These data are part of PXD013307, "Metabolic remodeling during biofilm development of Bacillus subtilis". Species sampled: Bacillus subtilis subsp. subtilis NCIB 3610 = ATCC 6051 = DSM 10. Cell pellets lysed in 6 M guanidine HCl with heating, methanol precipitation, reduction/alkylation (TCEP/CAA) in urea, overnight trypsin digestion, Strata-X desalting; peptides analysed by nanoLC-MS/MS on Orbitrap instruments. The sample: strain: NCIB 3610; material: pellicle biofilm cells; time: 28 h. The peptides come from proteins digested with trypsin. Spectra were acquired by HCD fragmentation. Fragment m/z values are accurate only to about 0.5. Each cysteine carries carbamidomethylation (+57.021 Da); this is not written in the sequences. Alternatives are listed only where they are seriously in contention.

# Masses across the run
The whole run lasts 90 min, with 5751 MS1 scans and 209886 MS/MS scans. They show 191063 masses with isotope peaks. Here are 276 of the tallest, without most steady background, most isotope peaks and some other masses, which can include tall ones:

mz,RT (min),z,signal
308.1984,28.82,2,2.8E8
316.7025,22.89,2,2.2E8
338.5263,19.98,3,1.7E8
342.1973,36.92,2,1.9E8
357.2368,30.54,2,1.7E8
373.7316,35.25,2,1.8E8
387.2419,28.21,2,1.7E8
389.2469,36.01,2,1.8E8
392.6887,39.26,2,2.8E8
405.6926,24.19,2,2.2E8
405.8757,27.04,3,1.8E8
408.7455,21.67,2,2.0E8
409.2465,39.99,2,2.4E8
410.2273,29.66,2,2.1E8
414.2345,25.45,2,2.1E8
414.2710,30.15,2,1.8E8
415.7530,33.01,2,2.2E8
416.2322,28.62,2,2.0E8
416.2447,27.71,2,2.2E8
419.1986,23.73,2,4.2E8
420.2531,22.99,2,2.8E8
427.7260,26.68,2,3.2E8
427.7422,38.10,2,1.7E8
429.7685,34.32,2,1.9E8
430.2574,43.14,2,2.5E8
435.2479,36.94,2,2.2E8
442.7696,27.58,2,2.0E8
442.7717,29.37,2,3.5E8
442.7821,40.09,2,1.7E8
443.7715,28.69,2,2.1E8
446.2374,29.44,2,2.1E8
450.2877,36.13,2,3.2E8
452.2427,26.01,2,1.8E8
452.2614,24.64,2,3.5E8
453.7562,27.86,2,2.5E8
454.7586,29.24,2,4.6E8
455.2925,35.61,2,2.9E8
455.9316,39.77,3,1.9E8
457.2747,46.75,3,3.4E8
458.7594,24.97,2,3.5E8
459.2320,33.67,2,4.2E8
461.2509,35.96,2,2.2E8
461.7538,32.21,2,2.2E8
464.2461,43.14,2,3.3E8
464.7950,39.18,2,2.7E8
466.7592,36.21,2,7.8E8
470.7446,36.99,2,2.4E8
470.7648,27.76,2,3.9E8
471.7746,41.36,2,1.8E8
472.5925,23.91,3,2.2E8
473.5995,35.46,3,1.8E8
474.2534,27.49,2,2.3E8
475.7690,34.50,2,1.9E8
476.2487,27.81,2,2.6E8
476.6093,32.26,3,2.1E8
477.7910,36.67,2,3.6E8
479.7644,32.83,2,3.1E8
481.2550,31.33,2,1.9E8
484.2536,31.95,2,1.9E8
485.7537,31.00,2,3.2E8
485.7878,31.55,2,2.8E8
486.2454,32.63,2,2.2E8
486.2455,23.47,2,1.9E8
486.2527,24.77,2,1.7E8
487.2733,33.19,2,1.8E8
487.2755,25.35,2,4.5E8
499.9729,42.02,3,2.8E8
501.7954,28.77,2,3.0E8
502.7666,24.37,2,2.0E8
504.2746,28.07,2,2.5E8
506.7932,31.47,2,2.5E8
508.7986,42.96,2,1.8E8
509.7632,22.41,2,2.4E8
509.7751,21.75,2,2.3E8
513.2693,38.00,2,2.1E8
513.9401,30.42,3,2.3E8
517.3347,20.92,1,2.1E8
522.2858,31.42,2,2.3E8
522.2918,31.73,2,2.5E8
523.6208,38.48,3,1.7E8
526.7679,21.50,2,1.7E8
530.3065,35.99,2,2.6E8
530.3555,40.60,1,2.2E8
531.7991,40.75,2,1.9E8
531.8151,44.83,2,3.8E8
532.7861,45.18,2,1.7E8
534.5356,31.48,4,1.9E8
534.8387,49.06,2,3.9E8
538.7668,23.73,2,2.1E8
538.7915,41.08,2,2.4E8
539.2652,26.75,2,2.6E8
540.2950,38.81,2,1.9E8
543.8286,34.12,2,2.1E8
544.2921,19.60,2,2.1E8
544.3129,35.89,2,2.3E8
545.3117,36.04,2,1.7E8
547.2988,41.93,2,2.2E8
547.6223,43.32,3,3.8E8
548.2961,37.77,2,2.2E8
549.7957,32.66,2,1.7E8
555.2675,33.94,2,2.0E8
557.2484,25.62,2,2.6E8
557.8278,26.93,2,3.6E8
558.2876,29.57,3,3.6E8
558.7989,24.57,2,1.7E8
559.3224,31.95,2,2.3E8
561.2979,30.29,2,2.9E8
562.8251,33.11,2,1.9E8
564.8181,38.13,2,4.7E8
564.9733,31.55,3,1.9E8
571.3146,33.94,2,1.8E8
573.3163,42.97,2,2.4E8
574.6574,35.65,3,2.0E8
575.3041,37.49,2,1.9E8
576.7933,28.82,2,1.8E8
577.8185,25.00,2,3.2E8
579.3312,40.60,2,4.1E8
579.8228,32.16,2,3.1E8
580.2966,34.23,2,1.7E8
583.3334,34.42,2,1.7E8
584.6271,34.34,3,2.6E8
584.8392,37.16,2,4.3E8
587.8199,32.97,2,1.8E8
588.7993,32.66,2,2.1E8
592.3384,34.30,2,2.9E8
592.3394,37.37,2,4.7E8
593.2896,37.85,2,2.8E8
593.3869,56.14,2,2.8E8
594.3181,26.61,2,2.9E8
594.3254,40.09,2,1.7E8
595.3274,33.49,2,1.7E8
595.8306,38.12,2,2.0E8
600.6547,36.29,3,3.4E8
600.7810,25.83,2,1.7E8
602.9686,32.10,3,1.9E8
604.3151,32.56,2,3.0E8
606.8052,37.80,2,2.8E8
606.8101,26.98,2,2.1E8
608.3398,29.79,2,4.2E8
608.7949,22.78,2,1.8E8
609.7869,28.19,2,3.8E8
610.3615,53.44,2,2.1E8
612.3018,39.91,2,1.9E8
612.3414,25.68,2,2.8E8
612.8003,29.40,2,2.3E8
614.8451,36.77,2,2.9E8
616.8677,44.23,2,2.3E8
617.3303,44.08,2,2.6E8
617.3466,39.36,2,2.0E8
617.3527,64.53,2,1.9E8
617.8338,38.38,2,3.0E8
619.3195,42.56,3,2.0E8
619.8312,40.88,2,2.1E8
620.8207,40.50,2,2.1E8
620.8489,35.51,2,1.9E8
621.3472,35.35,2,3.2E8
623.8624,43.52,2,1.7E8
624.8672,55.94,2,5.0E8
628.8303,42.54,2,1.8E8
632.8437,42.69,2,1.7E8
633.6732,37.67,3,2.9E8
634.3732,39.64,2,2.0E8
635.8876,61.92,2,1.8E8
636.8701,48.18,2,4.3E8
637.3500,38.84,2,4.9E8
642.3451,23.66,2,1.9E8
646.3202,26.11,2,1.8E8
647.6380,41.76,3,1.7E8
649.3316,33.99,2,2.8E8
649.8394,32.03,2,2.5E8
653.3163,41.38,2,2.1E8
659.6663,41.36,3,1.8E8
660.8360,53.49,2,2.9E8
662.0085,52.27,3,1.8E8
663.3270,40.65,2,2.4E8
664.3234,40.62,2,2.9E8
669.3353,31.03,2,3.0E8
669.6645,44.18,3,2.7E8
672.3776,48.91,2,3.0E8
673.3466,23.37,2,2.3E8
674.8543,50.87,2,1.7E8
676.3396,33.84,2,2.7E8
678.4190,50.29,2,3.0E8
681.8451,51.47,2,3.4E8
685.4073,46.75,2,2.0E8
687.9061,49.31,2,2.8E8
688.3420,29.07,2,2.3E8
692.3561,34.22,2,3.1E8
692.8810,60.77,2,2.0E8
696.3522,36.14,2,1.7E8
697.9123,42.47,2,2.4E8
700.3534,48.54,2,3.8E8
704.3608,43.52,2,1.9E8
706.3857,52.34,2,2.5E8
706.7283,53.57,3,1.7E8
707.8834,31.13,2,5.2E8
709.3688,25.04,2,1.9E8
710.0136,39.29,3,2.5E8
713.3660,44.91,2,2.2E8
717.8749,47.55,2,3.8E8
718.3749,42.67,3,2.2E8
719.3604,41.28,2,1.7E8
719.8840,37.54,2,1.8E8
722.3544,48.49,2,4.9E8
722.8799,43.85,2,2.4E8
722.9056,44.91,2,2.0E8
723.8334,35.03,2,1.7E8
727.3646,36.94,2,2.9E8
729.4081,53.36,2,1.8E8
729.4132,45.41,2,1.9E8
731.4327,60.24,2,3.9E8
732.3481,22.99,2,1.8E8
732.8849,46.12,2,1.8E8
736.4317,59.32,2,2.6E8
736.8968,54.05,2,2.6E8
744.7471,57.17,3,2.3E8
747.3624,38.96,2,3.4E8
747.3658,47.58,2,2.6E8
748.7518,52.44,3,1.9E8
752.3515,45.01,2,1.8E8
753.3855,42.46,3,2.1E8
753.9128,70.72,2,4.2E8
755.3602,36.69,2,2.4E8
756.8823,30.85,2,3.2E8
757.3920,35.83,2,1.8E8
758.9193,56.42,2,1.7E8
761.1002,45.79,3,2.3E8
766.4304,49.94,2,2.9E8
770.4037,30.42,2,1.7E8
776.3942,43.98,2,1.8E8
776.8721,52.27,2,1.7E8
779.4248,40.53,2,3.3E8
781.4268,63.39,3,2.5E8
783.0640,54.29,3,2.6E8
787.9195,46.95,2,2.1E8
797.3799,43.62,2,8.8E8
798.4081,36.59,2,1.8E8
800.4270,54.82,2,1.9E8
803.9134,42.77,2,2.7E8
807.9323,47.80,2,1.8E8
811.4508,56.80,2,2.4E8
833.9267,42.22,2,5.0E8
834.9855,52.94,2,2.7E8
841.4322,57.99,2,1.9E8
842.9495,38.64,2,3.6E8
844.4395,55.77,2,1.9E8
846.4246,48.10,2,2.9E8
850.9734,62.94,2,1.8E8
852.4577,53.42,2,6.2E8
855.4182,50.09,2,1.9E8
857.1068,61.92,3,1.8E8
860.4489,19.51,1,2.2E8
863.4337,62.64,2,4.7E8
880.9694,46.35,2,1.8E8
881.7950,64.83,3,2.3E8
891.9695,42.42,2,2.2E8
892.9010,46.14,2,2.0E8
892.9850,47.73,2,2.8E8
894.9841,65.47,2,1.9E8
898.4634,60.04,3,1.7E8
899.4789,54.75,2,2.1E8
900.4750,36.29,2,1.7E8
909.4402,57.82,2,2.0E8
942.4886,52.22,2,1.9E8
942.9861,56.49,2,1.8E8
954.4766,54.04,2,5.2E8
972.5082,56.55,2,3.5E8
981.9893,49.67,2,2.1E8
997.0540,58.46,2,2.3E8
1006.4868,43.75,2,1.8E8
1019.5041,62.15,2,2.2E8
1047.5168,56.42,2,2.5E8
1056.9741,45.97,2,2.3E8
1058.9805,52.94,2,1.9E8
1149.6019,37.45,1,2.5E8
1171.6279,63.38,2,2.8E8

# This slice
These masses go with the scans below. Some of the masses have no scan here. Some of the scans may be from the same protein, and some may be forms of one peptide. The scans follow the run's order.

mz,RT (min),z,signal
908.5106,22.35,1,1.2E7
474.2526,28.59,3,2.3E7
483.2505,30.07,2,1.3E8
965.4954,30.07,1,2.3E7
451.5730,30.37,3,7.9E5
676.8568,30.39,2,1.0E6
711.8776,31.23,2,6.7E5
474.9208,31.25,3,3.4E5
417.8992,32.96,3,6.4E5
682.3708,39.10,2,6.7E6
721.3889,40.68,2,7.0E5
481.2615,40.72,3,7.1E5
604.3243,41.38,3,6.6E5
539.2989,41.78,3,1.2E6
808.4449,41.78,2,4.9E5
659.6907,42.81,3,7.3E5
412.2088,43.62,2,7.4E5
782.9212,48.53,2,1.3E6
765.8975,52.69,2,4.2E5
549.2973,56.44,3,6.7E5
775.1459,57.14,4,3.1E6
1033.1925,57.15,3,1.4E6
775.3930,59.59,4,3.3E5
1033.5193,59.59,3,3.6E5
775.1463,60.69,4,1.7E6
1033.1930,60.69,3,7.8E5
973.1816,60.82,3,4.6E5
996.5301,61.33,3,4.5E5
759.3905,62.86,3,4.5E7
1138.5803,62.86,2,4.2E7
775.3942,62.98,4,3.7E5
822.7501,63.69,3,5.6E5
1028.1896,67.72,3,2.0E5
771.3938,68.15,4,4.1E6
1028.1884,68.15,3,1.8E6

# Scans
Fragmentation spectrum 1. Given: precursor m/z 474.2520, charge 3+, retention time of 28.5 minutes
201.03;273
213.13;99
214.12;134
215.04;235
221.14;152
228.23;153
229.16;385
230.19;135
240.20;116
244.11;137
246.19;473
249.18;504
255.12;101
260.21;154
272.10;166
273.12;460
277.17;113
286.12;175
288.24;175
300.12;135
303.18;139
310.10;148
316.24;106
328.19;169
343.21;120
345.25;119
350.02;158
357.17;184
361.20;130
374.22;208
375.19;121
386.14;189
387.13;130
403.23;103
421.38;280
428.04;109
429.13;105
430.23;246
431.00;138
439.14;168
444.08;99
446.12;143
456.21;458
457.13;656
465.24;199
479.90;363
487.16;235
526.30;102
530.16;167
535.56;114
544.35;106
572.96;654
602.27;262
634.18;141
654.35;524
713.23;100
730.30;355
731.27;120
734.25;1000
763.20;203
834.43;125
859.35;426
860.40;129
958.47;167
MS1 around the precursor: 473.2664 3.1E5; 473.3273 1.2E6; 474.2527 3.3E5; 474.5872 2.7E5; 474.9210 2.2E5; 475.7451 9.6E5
Interpretation: IYGEVEQDLAKR (prob. 0.99)
Matched peaks: 572.96 = y(10)++, 654.35 = y(11)++, 249.18 = a(2), 859.35 = y(7), 479.90 = y(8)++, 730.30 = y(6), 602.27 = y(5), 430.23 = y(7)++, 487.16 = y(4), 374.22 = y(3), 286.12 = y(2)-NH3, 958.47 = y(8), 303.18 = y(2), 244.11 = y(4)++ or y(6)+++, 860.40 = y(7) isotope, 731.27 = y(6) isotope, 544.35 = y(9)++

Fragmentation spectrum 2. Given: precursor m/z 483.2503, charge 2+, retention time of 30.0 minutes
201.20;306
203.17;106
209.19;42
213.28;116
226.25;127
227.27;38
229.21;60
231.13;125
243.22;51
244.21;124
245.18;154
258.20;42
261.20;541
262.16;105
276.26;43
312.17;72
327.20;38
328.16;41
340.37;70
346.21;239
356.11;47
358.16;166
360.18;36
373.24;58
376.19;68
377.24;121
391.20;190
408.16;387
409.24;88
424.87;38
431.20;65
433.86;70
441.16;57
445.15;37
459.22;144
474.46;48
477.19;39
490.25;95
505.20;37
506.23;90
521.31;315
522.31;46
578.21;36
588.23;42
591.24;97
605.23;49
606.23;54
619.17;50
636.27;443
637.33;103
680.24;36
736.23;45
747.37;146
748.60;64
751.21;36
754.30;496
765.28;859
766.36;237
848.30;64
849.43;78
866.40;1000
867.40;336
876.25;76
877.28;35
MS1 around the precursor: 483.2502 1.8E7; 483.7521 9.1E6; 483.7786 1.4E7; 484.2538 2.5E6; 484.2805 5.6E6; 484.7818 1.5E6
Interpretation: VTEDLFNK (prob. 0.99)
Matched peaks: 866.40 = y(7), 765.28 = y(6), 261.20 = y(2), 636.27 = y(5), 408.16 = y(3), 867.40 = y(7) isotope, 521.31 = y(4), 201.20 = b(2), 766.36 = y(6) isotope, 391.20 = y(3)-NH3, 747.37 = y(6)-H2O, 637.33 = y(5) isotope, 409.24 = y(3) isotope, 849.43 = y(7)-NH3, 312.17 = b(3)-H2O, 848.30 = y(7)-H2O, 243.22 = y(2)-H2O, 522.31 = y(4) isotope, 445.15 = b(4)

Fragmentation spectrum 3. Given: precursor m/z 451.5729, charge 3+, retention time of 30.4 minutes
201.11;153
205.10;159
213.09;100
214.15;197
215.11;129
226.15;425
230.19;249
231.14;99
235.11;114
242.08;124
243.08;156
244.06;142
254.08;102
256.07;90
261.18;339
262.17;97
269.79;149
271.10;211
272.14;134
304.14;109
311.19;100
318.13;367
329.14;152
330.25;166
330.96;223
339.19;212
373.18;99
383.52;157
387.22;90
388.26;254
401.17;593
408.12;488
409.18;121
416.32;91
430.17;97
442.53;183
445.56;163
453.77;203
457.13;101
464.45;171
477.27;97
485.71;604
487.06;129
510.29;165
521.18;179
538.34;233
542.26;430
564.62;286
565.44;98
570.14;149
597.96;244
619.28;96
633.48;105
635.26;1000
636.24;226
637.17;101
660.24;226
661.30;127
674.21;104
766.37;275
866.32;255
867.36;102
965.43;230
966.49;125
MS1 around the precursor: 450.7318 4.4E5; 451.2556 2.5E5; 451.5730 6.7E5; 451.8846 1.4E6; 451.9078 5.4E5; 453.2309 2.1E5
Compared with scan 2, this peptide measures about 387.21 Da heavier. The peaks in common include scan 2's y(3), y(4), y(5) and y(7).
Interpretation: SATKVTEDLFNK (prob. 0.99)
Matched peaks: 408.12 = y(3), 261.18 = y(2) or y(4)++, 866.32 = y(7), 597.96 = y(10)++, 965.43 = y(8), 636.24 = y(5), 521.18 = y(4), 445.56 = precursor-H2O+++, 243.08 = y(2)-H2O, 966.49 = y(8) isotope, 409.18 = y(3) isotope, 633.48 = y(11)++, 867.36 = y(7) isotope, 637.17 = y(5) isotope

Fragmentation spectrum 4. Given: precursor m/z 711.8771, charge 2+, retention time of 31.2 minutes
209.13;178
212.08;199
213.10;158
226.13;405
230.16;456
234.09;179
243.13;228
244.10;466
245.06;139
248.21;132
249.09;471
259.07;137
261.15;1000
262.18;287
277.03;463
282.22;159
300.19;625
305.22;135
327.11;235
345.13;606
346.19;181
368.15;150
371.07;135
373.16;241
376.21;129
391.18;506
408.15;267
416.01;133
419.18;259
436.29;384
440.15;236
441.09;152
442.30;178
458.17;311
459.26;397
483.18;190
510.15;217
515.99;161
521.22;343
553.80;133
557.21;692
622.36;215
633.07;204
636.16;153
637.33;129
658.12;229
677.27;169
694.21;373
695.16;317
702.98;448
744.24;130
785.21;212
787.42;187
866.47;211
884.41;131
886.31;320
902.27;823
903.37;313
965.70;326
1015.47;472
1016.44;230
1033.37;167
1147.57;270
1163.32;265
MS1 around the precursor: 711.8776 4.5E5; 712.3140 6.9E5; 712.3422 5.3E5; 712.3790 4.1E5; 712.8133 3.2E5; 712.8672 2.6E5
Against scan 3, this peptide measures about 70.04 Da heavier. Shared peaks include that scan's y(3), y(4), y(5) and y(7).
Interpretation: SATK[+70.0419]VTEDLFNK (prob. 0.90)
Matched peaks: 261.15 = y(2), 902.27 = b(8), 557.21 = b(5), 1015.47 = b(9), 244.10 = y(2)-NH3, 702.98 = precursor-H2O++, 521.22 = y(4), 903.37 = b(8) isotope, 458.17 = b(4), 408.15 = y(3), 440.15 = b(4)-H2O, 1016.44 = b(9) isotope, 243.13 = y(2)-H2O, 866.47 = y(7), 483.18 = y(8)++, 787.42 = b(7), 636.16 = y(5), 884.41 = b(8)-H2O

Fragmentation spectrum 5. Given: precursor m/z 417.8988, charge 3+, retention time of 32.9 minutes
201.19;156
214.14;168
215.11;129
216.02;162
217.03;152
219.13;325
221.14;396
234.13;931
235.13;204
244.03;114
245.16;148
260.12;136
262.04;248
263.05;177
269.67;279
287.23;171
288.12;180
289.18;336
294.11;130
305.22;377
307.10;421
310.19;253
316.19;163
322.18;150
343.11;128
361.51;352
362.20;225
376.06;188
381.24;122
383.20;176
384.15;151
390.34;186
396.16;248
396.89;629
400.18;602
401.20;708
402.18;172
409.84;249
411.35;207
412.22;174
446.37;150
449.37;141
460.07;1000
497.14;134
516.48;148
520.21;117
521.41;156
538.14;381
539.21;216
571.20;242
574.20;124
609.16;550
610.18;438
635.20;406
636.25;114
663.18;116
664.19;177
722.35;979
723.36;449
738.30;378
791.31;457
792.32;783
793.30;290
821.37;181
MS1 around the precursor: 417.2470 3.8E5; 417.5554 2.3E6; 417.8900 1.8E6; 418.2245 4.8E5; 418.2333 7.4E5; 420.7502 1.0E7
Interpretation: GYIPVIAHPER (prob. 0.99)
Matched peaks: 460.07 = y(8)++, 722.35 = y(6), 401.20 = y(3), 609.16 = y(5), 723.36 = y(6) isotope, 307.10 = y(8)+++, 221.14 = b(2), 538.14 = y(4), 305.22 = y(5)++, 361.51 = y(6)++, 411.35 = y(7)++, 821.37 = y(7), 383.20 = y(3)-H2O, 402.18 = y(3) isotope, 316.19 = b(3)-H2O, 322.18 = b(6)++, 516.48 = y(9)++, 520.21 = y(4)-H2O

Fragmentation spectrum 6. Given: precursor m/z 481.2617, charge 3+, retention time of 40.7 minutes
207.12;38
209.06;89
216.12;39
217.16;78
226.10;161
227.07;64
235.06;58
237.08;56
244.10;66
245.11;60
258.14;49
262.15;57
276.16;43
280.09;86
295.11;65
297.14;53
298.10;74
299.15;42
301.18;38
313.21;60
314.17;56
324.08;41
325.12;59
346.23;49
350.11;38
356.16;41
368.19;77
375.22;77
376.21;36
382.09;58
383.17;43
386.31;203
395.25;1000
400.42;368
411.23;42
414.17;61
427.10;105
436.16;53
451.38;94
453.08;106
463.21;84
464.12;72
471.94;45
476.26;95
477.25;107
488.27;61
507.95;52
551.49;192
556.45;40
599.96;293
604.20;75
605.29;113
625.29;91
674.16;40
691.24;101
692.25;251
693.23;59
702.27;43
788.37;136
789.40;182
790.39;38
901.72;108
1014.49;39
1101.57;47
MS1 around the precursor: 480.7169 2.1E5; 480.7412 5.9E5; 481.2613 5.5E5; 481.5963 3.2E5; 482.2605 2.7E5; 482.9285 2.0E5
Interpretation: ENPSLLYHLVEK (prob. 0.99)
Matched peaks: 400.42 = y(10)+++ or b(7)-H2O++, 599.96 = y(10)++, 551.49 = y(9)++, 226.10 = b(2)-H2O, 788.37 = y(6), 901.72 = y(7), 451.38 = y(7)++, 625.29 = y(5), 375.22 = y(3), 244.10 = b(2), 488.27 = y(4), 507.95 = y(8)++, 258.14 = y(2)-H2O, 1101.57 = y(9), 276.16 = y(2), 324.08 = b(3)-NH3, 1014.49 = y(8), 216.12 = a(2)

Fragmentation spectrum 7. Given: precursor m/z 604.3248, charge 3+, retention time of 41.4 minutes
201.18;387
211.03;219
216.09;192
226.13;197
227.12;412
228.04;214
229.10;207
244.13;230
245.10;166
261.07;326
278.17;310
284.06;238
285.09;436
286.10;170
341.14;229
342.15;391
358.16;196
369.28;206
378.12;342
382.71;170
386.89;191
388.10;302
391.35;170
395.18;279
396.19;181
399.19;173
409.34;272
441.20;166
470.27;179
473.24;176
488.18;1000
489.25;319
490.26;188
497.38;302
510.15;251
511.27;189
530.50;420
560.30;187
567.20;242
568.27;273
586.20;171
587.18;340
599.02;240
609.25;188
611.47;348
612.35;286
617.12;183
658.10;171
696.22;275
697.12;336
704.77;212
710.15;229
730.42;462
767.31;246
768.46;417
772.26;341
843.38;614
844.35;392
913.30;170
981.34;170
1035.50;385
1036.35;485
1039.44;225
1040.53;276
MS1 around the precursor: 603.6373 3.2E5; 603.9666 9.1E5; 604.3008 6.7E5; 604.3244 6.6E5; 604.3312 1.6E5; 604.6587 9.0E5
Interpretation: NEPAAVRETANQLNKR (prob. 0.35)
Matched peaks: 843.38 = y(7), 285.09 = y(2)-H2O, 530.50 = y(4), 844.35 = y(7) isotope, 772.26 = y(6), 568.27 = b(11)-H2O++, 244.13 = b(2), 341.14 = b(3), 1039.44 = b(10), 216.09 = a(2), 386.89 = y(6)++, 399.19 = y(3)-H2O

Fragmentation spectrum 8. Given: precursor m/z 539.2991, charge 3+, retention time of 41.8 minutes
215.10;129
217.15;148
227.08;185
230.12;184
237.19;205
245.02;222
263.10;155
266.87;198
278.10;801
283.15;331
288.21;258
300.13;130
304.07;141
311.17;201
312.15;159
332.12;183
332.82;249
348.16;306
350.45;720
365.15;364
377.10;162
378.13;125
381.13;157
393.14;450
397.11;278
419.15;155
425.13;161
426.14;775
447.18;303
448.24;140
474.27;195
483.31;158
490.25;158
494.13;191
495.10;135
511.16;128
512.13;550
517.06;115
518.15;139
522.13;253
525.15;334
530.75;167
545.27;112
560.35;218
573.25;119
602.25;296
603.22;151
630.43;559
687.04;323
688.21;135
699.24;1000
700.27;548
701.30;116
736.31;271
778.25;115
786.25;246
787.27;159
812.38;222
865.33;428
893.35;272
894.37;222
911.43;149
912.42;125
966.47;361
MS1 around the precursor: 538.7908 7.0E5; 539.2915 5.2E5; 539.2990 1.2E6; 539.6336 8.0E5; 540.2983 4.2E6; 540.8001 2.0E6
Interpretation: EDIPLHVLPGQEIR (prob. 0.90)
Matched peaks: 699.24 = y(6), 350.45 = y(9)+++ or y(6)++, 700.27 = y(6) isotope, 525.15 = y(9)++, 602.25 = y(5), 288.21 = y(2), 245.02 = b(2), 812.38 = y(7), 227.08 = b(2)-H2O, 603.22 = y(5) isotope, 911.43 = y(8), 545.27 = y(4)

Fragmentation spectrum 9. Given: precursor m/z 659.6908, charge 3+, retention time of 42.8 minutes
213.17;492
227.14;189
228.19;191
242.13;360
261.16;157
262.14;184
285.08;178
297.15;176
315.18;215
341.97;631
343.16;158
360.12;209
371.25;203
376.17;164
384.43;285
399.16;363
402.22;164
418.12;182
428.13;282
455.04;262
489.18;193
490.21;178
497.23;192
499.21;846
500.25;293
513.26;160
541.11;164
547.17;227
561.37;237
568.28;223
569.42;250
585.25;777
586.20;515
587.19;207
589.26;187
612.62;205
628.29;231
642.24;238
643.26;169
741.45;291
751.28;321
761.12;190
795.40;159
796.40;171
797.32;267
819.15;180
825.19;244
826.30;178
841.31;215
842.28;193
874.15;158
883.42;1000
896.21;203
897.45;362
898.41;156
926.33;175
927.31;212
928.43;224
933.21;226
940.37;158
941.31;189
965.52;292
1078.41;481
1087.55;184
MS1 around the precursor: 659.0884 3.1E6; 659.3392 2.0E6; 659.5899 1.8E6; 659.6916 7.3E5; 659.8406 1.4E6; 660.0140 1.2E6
Interpretation: LVEANLIHFVASDAHNVK (prob. 0.99)
Matched peaks: 883.42 = y(16)++, 213.17 = b(2), 568.28 = y(5), 841.31 = y(8), 360.12 = y(3), 497.23 = y(4), 228.19 = y(2)-H2O, 589.26 = y(16)+++, 1087.55 = y(10), 940.37 = y(9)

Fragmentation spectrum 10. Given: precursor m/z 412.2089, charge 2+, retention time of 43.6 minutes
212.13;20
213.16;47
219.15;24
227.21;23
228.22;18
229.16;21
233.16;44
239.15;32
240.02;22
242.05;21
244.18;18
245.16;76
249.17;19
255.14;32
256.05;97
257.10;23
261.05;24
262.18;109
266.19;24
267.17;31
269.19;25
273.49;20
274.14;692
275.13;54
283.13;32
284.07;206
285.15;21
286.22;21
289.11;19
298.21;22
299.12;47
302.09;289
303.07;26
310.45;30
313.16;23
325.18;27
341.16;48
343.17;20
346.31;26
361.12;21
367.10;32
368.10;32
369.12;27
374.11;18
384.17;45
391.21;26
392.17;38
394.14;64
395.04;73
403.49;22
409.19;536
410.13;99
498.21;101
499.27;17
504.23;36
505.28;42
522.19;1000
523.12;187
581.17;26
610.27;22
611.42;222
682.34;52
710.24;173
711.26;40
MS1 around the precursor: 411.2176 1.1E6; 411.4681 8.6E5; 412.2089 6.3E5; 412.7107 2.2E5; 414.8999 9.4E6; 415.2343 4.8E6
Interpretation: unassigned

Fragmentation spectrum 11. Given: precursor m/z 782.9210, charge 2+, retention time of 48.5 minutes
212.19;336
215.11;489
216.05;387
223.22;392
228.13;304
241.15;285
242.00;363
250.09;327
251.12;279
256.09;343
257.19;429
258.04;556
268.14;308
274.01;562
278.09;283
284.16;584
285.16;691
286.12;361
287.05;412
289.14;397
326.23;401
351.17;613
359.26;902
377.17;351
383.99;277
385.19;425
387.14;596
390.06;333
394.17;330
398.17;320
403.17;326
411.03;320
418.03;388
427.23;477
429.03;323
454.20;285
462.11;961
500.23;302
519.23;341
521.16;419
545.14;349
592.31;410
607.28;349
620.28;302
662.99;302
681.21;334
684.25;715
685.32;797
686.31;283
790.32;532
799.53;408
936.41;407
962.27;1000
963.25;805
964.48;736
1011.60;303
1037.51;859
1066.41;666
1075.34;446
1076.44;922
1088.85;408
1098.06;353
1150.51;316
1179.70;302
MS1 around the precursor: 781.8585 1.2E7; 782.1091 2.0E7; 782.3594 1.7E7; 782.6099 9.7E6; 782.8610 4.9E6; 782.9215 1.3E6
Interpretation: GAASQITSGSLAGIFGK (prob. 0.65)
Matched peaks: 1037.51 = y(11), 351.17 = y(3), 521.16 = y(5), 287.05 = b(4), 592.31 = y(6), 936.41 = y(10), 519.23 = y(11)++, 398.17 = b(5)-NH3, 1150.51 = y(12)

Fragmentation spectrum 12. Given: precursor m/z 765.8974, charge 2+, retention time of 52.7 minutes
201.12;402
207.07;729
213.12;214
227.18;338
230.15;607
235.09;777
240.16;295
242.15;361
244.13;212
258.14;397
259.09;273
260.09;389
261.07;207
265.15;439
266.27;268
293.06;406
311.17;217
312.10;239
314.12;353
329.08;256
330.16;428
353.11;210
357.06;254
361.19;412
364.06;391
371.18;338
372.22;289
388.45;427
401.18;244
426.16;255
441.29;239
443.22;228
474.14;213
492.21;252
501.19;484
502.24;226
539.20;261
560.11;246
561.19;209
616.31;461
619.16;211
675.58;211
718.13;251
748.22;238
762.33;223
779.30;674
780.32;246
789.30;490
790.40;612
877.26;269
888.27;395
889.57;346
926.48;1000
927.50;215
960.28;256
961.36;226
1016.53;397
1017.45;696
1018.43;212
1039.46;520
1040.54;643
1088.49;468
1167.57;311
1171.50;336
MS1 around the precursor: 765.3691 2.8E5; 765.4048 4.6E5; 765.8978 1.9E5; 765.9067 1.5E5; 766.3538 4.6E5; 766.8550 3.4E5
Interpretation: YAEQLFYDLQLK (prob. 0.99)
Matched peaks: 926.48 = y(7), 235.09 = b(2), 207.07 = a(2), 779.30 = y(6), 1039.46 = y(8), 501.19 = y(4), 616.31 = y(5), 364.06 = b(3), 260.09 = y(2), 1167.57 = y(9), 492.21 = b(4), 780.32 = y(6) isotope, 762.33 = y(6)-NH3, 927.50 = y(7) isotope, 474.14 = b(4)-H2O

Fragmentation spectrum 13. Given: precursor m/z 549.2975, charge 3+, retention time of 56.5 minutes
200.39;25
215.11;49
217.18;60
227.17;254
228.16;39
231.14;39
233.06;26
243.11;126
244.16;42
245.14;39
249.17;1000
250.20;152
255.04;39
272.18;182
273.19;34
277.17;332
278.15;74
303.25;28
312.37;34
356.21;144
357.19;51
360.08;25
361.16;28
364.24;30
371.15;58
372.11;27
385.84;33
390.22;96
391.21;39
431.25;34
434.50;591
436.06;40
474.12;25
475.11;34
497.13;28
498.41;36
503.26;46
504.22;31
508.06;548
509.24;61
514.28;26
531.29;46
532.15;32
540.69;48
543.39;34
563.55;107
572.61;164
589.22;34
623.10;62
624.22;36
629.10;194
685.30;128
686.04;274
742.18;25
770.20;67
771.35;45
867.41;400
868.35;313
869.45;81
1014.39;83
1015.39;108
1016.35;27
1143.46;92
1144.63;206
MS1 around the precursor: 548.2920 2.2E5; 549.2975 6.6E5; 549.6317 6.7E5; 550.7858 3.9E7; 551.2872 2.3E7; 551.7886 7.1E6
Interpretation: YILIEFPFDHVPR (prob. 0.99)
Matched peaks: 249.17 = a(2), 434.50 = y(7)++, 508.06 = y(4) or y(8)++, 867.41 = y(7), 277.17 = b(2), 629.10 = y(10)++ or b(10)-H2O++, 272.18 = y(2), 572.61 = y(9)++, 685.30 = y(11)++, 563.55 = y(9)-H2O++ or y(9)-NH3++, 390.22 = b(3) or b(6)++, 1143.46 = y(9), 1014.39 = y(8), 770.20 = y(6), 623.10 = y(5), 371.15 = y(3), 503.26 = b(4), 385.84 = y(6)++

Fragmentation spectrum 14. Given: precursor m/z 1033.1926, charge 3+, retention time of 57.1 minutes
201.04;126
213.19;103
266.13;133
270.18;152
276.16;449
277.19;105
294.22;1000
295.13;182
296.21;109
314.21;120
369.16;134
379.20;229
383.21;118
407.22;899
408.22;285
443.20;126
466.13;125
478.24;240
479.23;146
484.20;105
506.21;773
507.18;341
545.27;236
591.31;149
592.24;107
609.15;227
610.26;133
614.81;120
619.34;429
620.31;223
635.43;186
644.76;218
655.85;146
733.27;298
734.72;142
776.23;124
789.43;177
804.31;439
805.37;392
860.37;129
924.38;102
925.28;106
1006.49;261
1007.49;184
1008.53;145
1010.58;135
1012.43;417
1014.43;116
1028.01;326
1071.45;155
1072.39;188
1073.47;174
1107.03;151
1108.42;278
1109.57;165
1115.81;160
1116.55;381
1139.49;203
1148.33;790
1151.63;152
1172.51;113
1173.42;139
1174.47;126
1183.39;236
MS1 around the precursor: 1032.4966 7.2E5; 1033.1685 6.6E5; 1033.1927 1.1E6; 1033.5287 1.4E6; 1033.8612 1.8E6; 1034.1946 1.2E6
Interpretation: HGVIVINAPNGNTISTAEHTFAMISSLM[+15.9949]R (prob. 0.90)
Matched peaks: 294.22 = b(3), 407.22 = b(4), 506.21 = b(5), 804.31 = b(8), 619.34 = b(6), 507.18 = b(5) isotope, 733.27 = b(7), 408.22 = b(4) isotope, 478.24 = a(5), 1183.39 = y(22)++, 609.15 = y(5), 620.31 = b(6) isotope, 1072.39 = b(11), 1071.45 = y(9), 591.31 = a(6) or y(5)-H2O, 266.13 = a(3), 1014.43 = b(20)++, 1172.51 = y(10), 924.38 = y(8)

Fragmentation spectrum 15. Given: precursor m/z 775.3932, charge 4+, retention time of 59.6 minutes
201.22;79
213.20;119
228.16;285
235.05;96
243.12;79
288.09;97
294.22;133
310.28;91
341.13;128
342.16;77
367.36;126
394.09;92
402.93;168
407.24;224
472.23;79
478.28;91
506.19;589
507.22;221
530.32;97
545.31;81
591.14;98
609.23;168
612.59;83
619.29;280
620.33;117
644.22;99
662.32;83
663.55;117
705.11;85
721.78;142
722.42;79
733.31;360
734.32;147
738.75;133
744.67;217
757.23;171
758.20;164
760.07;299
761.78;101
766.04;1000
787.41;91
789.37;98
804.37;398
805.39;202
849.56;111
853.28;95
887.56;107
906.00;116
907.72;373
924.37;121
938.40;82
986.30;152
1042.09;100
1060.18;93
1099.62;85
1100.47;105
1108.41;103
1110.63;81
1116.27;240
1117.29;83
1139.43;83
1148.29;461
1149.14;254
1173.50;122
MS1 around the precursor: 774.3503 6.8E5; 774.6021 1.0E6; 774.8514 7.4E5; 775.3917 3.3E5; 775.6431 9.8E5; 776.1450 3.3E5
Compared with scan 14, this peptide measures about 0.99 Da heavier. The peaks in common include scan 14's b(4), b(5), b(6), b(7), b(8), y(5) and y(8).
Interpretation: HGVIVINAPNGN[+0.9840]TISTAEHTFAMISSLM[+15.9949]R (prob. 0.95)
Matched peaks: 766.04 = y(21)+++, 506.19 = b(5), 1148.29 = y(21)++, 804.37 = b(8), 733.31 = b(7), 619.29 = b(6), 407.24 = b(4), 507.22 = b(5) isotope, 805.39 = b(8) isotope, 402.93 = b(8)++, 609.23 = y(5), 734.32 = b(7) isotope, 367.36 = b(7)++, 924.37 = y(8), 620.33 = b(6) isotope, 906.00 = y(16)++, 849.56 = y(15)++, 853.28 = y(7), 310.28 = b(6)++, 1099.62 = y(20)++, 722.42 = y(6)

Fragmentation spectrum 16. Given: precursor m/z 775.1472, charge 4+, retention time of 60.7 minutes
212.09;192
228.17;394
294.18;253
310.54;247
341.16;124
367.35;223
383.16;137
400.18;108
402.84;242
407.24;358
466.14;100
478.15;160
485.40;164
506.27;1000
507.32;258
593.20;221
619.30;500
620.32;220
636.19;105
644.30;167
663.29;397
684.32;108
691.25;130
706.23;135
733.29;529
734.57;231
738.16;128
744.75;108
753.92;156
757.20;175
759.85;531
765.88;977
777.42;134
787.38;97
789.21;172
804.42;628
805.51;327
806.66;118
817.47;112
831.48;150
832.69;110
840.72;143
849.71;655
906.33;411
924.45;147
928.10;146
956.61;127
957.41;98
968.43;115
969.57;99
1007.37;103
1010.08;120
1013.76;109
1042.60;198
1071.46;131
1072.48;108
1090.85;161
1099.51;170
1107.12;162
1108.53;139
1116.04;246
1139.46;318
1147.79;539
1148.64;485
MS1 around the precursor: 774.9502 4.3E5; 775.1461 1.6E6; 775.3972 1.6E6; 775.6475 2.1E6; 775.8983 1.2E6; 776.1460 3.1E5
Same neutral mass as scan 14, in a different charge state, but 4 min later. A modification may sit on another residue here, which would move the fragments between the two sites. Recurring here: that scan's b(3), b(4), b(6), b(8), y(8) and y(9).
Interpretation: HGVIVINAPNGNTISTAEHTFAM[+15.9949]ISSLMR (prob. 0.98)
Matched peaks: 506.27 = y(4) or b(5), 849.71 = y(15)++, 804.42 = b(8), 1147.79 = y(21)++, 733.29 = y(20)+++ or b(7), 619.30 = b(6), 906.33 = y(16)++, 407.24 = b(4), 805.51 = b(8) isotope, 294.18 = b(3), 402.84 = b(8)++, 367.35 = b(7)++, 593.20 = y(5), 620.32 = b(6) isotope, 1099.51 = y(20)++, 644.30 = b(13)++, 924.45 = y(8), 706.23 = y(6), 1071.46 = y(9), 956.61 = y(17)++, 1013.76 = y(18)++ or b(20)++, 787.38 = b(8)-NH3

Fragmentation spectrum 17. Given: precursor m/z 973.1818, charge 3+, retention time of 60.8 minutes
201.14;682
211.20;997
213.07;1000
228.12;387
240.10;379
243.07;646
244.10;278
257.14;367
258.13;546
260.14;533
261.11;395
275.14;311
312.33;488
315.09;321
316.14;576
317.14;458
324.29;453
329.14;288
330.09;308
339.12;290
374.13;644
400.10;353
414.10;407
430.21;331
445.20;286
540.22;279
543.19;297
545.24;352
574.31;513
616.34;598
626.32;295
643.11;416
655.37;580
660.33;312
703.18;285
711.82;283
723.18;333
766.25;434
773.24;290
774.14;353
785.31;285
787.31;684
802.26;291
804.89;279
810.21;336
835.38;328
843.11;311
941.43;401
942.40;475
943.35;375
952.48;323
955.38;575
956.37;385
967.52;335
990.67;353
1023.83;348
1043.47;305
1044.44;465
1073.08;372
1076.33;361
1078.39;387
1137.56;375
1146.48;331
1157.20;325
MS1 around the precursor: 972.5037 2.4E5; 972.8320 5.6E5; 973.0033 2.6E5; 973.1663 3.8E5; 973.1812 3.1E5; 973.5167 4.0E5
Interpretation: VLVSDKMSNDGLQPLIESDFIEIVQK (prob. 0.90)
Matched peaks: 213.07 = b(2), 374.13 = y(3), 616.34 = y(5), 766.25 = y(13)++, 1078.39 = y(9), 1073.08 = y(19)++, 545.24 = b(10)++, 1146.48 = b(11), 275.14 = y(2), 802.26 = y(21)+++, 773.24 = b(7), 540.22 = y(9)++

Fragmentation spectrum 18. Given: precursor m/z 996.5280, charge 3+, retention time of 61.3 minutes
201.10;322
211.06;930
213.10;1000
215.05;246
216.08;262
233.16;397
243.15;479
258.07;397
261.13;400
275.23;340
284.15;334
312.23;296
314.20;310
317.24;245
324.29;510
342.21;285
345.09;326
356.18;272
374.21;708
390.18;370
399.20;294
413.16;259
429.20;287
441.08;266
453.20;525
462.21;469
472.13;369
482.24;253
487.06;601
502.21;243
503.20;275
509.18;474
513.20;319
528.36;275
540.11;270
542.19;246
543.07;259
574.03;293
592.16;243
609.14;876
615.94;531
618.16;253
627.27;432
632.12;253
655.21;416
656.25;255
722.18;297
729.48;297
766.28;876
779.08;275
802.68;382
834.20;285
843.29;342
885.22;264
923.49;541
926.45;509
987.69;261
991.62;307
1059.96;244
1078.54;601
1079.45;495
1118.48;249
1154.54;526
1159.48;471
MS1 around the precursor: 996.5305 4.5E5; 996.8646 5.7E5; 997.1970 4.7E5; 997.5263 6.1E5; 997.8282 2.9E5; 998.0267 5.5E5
Against scan 17, this peptide measures about 70.04 Da heavier. Recurring here: scan 17's b(2), y(2), y(3), y(9) and y(13)++. Moved by the same mass: that scan's b(7) to 843.29.
Interpretation: VLVSDK[+70.0419]MSNDGLQPLIESDFIEIVQK (prob. 0.75)
Matched peaks: 213.10 = b(2), 766.28 = y(13)++, 374.21 = y(3), 1078.54 = y(9), 1079.45 = y(9) isotope, 1159.48 = b(10), 843.29 = b(7), 275.23 = y(2), 284.15 = a(3), 991.62 = y(8), 729.48 = y(6) or b(13)++, 312.23 = b(3), 399.20 = b(4), 834.20 = b(15)++, 356.18 = y(3)-H2O

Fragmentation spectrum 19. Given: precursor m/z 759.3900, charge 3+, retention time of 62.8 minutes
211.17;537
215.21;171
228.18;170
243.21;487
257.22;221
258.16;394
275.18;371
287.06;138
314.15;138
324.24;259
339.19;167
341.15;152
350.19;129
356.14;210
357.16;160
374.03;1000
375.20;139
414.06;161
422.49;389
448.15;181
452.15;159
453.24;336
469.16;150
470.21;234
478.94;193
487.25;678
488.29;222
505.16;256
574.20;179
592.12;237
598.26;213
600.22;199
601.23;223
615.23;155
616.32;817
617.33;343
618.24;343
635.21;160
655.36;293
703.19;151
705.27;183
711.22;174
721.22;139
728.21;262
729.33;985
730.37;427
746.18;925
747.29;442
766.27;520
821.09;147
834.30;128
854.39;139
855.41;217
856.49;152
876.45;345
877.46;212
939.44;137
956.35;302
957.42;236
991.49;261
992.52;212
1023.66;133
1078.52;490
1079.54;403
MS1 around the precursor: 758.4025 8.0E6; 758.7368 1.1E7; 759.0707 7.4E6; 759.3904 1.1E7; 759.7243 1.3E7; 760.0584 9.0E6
Relative to scan 17, this peptide measures about 641.38 Da lighter. Recurring here: that scan's y(2), y(3), y(5), y(9) and y(13)++. Shifted by that mass: that scan's b(11) to 505.16 (b(5) here).
Interpretation: MSNDGLQPLIESDFIEIVQK (prob. 0.99)
Matched peaks: 374.03 = y(3), 729.33 = y(6), 746.18 = b(7), 616.32 = y(5), 487.25 = y(4), 766.27 = y(13)++, 1078.52 = y(9), 747.29 = b(7) isotope, 730.37 = y(6) isotope, 1079.54 = y(9) isotope, 275.18 = y(2), 876.45 = y(7), 618.24 = b(6), 617.33 = y(5) isotope, 956.35 = b(9), 728.21 = b(7)-H2O, 991.49 = y(8), 505.16 = b(5), 957.42 = b(9) isotope, 470.21 = y(4)-NH3, 488.29 = y(4) isotope, 598.26 = y(5)-H2O, 877.46 = y(7) isotope, 356.14 = y(3)-H2O, 600.22 = b(6)-H2O or b(11)++, 448.15 = b(4), 375.20 = y(3) isotope

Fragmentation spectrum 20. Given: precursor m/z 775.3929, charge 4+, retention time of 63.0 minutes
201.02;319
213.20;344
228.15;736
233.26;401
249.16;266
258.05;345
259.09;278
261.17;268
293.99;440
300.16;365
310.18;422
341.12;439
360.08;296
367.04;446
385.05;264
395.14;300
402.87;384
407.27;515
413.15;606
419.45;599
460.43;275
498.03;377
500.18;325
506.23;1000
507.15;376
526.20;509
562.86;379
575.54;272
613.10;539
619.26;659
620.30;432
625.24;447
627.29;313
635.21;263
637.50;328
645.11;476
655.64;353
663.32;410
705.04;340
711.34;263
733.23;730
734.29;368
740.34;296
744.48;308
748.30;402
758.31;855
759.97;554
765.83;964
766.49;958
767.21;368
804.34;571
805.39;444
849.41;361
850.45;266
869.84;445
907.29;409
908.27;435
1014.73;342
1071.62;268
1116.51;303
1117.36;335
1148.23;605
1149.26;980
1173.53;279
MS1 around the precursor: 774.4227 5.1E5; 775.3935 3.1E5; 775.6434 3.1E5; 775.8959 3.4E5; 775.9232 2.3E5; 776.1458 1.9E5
Interpretation: HGVIVINAPN[+0.9840]GNTISTAEHTFAM[+15.9949]ISSLMR (prob. 0.35) or HGVIVINAPN[+0.9840]GNTISTAEHTFAMISSLM[+15.9949]R (prob. 0.30) or HGVIVINAPNGN[+0.9840]TISTAEHTFAM[+15.9949]ISSLMR (prob. 0.05)
Matched peaks for the first candidate: 506.23 = y(4) or b(5), 765.83 = y(21)+++, 733.23 = b(7) or y(20)+++, 619.26 = b(6), 1148.23 = y(21)++, 804.34 = b(8), 407.27 = b(4), 293.99 = b(3), 310.18 = b(6)++, 402.87 = b(8)++, 849.41 = y(15)++, 1014.73 = b(20)++, 1071.62 = y(9)

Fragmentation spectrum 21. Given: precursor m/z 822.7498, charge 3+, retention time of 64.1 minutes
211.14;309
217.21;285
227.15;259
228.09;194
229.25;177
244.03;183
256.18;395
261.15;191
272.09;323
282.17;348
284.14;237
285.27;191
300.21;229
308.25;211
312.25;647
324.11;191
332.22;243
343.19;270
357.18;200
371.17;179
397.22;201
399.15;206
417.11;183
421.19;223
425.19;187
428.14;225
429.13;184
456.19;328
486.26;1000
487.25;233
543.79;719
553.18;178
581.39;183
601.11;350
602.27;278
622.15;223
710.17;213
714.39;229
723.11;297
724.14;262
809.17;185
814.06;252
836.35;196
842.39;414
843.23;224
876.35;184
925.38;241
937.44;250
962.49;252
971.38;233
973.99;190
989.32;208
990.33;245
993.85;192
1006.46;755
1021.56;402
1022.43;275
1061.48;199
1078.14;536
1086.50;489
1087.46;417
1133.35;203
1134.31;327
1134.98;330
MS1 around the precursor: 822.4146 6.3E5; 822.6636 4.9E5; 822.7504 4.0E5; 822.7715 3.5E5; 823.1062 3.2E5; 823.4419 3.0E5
Interpretation: not identified

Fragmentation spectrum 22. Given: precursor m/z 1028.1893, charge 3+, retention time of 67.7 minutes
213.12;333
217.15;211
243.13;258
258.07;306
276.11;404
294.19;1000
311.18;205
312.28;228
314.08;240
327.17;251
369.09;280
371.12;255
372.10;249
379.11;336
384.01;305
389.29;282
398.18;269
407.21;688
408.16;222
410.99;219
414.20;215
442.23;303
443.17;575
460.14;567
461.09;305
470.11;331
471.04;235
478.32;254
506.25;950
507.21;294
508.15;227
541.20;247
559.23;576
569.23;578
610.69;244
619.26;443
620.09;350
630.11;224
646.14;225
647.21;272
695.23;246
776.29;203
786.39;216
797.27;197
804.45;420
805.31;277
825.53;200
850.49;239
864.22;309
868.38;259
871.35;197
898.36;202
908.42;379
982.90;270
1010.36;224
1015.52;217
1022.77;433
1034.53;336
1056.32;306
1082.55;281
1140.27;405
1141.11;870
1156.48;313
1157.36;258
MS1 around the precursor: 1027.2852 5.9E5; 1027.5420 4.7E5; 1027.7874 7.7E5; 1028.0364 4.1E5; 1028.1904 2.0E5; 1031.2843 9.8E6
Interpretation: HGVIVINAPNGN[+0.9840]TISTAEHTFAMISSLMR (prob. 0.45) or HGVIVINAPN[+0.9840]GNTISTAEHTFAMISSLMR (prob. 0.05)
Matched peaks for the first candidate: 294.19 = b(3), 506.25 = y(4) or b(5), 407.21 = b(4), 619.26 = b(6), 804.45 = b(8), 1140.27 = y(21)++, 276.11 = b(3)-H2O, 908.42 = y(8), 1034.53 = y(19)++, 1156.48 = y(10), 1082.55 = y(20)-H2O++, 805.31 = b(8) isotope, 1157.36 = y(10) isotope, 478.32 = a(5), 408.16 = b(4) isotope, 1015.52 = b(10), 786.39 = b(8)-H2O or b(16)-H2O++, 898.36 = y(16)++

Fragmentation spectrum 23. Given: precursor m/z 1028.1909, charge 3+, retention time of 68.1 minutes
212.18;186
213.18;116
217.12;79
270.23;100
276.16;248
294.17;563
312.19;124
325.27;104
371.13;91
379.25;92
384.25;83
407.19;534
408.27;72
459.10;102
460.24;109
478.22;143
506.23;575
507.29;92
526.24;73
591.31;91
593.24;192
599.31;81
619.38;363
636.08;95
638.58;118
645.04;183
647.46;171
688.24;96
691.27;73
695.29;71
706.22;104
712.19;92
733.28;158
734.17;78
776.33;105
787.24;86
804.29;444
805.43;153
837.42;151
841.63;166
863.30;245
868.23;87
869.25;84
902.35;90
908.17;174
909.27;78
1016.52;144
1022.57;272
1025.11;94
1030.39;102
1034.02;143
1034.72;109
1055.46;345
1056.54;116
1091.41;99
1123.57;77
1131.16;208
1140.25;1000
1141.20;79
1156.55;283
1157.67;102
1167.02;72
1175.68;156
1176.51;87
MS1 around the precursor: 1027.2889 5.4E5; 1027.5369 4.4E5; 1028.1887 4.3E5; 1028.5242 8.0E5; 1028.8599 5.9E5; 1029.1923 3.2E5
Compared with scan 15, the neutral mass is about 15.99 Da lighter. Recurring here: that scan's b(4), b(6), b(7) and b(8). Moved by the same mass, divided by the ion's charge: that scan's y(5) to 593.24, y(6) to 706.22, y(7) to 837.42, y(15)++ to 841.63, y(20)++ to 1091.41.
Interpretation: HGVIVINAPN[+0.9840]GNTISTAEHTFAMISSLMR (prob. 0.98)
Matched peaks: 1140.25 = y(21)++, 506.23 = y(4) or b(5), 294.17 = b(3), 407.19 = b(4), 804.29 = b(8), 619.38 = b(6), 1055.46 = y(9), 1156.55 = y(10), 276.16 = b(3)-H2O, 1131.16 = y(21)-H2O++, 593.24 = y(5), 645.04 = b(13)++, 647.46 = y(11)++, 841.63 = y(15)++, 733.28 = b(7), 1175.68 = y(22)++, 805.43 = b(8) isotope, 837.42 = y(7), 1016.52 = b(10), 478.22 = a(5), 1034.02 = y(19)++, 706.22 = y(6), 1157.67 = y(10) isotope, 1091.41 = y(20)++, 1025.11 = y(19)-H2O++, 591.31 = a(6), 734.17 = b(7) isotope, 1123.57 = b(22)++, 408.27 = b(4) isotope

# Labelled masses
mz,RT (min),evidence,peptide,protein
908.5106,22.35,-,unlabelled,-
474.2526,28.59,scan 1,IYGEVEQDLAKR,ywqE
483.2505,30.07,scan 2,VTEDLFNK,serA
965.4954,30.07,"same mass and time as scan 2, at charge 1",VTEDLFNK,serA
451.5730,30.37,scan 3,SATKVTEDLFNK,serA
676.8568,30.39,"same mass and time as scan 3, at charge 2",SATKVTEDLFNK,serA
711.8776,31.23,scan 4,SATK[+70.0419]VTEDLFNK,serA
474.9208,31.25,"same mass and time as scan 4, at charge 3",SATK[+70.0419]VTEDLFNK,serA
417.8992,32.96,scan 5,GYIPVIAHPER,ywqE
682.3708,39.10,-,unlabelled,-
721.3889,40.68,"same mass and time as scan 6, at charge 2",ENPSLLYHLVEK,ywqE
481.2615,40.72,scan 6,ENPSLLYHLVEK,ywqE
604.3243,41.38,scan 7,NEPAAVRETANQLNKR (only a guess),"a variant or close relative of ywqE, if the peptide is right"
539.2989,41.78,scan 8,EDIPLHVLPGQEIR,ywqE
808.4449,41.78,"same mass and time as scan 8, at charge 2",EDIPLHVLPGQEIR,ywqE
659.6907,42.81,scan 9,LVEANLIHFVASDAHNVK,ywqE
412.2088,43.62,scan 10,unlabelled,-
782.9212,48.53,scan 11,GAASQITSGSLAGIFGK (uncertain),"ywqE, if the peptide is right"
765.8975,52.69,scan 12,YAEQLFYDLQLK,ywqE
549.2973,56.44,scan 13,YILIEFPFDHVPR,ywqE
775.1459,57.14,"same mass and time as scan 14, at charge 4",HGVIVINAPNGNTISTAEHTFAMISSLM[+15.9949]R,serA
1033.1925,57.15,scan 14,HGVIVINAPNGNTISTAEHTFAMISSLM[+15.9949]R,serA
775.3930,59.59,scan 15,HGVIVINAPNGN[+0.9840]TISTAEHTFAMISSLM[+15.9949]R,serA
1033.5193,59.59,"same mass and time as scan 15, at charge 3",HGVIVINAPNGN[+0.9840]TISTAEHTFAMISSLM[+15.9949]R,serA
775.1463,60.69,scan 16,HGVIVINAPNGNTISTAEHTFAM[+15.9949]ISSLMR,serA
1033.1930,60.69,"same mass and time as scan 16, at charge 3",HGVIVINAPNGNTISTAEHTFAM[+15.9949]ISSLMR,serA
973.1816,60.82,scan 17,VLVSDKMSNDGLQPLIESDFIEIVQK,serA
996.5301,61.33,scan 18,VLVSDK[+70.0419]MSNDGLQPLIESDFIEIVQK (uncertain),"serA, if the peptide is right"
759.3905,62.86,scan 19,MSNDGLQPLIESDFIEIVQK,serA
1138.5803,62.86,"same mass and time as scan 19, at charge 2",MSNDGLQPLIESDFIEIVQK,serA
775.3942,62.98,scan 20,HGVIVINAPN[+0.9840]GNTISTAEHTFAM[+15.9949]ISSLMR (only a guess),"serA, if the peptide is right"
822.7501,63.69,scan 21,unlabelled,-
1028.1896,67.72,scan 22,HGVIVINAPNGN[+0.9840]TISTAEHTFAMISSLMR (only a guess),"serA, if the peptide is right"
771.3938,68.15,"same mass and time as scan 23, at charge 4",HGVIVINAPN[+0.9840]GNTISTAEHTFAMISSLMR,serA
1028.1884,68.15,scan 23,HGVIVINAPN[+0.9840]GNTISTAEHTFAMISSLMR,serA

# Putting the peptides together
- Scans 1, 5, 6, 8, 9, 12 and 13: 7 peptides of Tyrosine-protein phosphatase YwqE (ywqE, P96717). These scans cover residues 69-94, 104-139, 145-156 and 182-199 of its 254 residues. Scans 7 and 11 may belong here too.
- Scans 2, 3, 4, 14, 15, 16, 17, 19 and 23: 5 peptides of D-3-phosphoglycerate dehydrogenase (serA, P35136). These scans cover residues 4-29, 48-59 and 84-112 of its 525 residues. Scans 18, 20 and 22 may belong here too.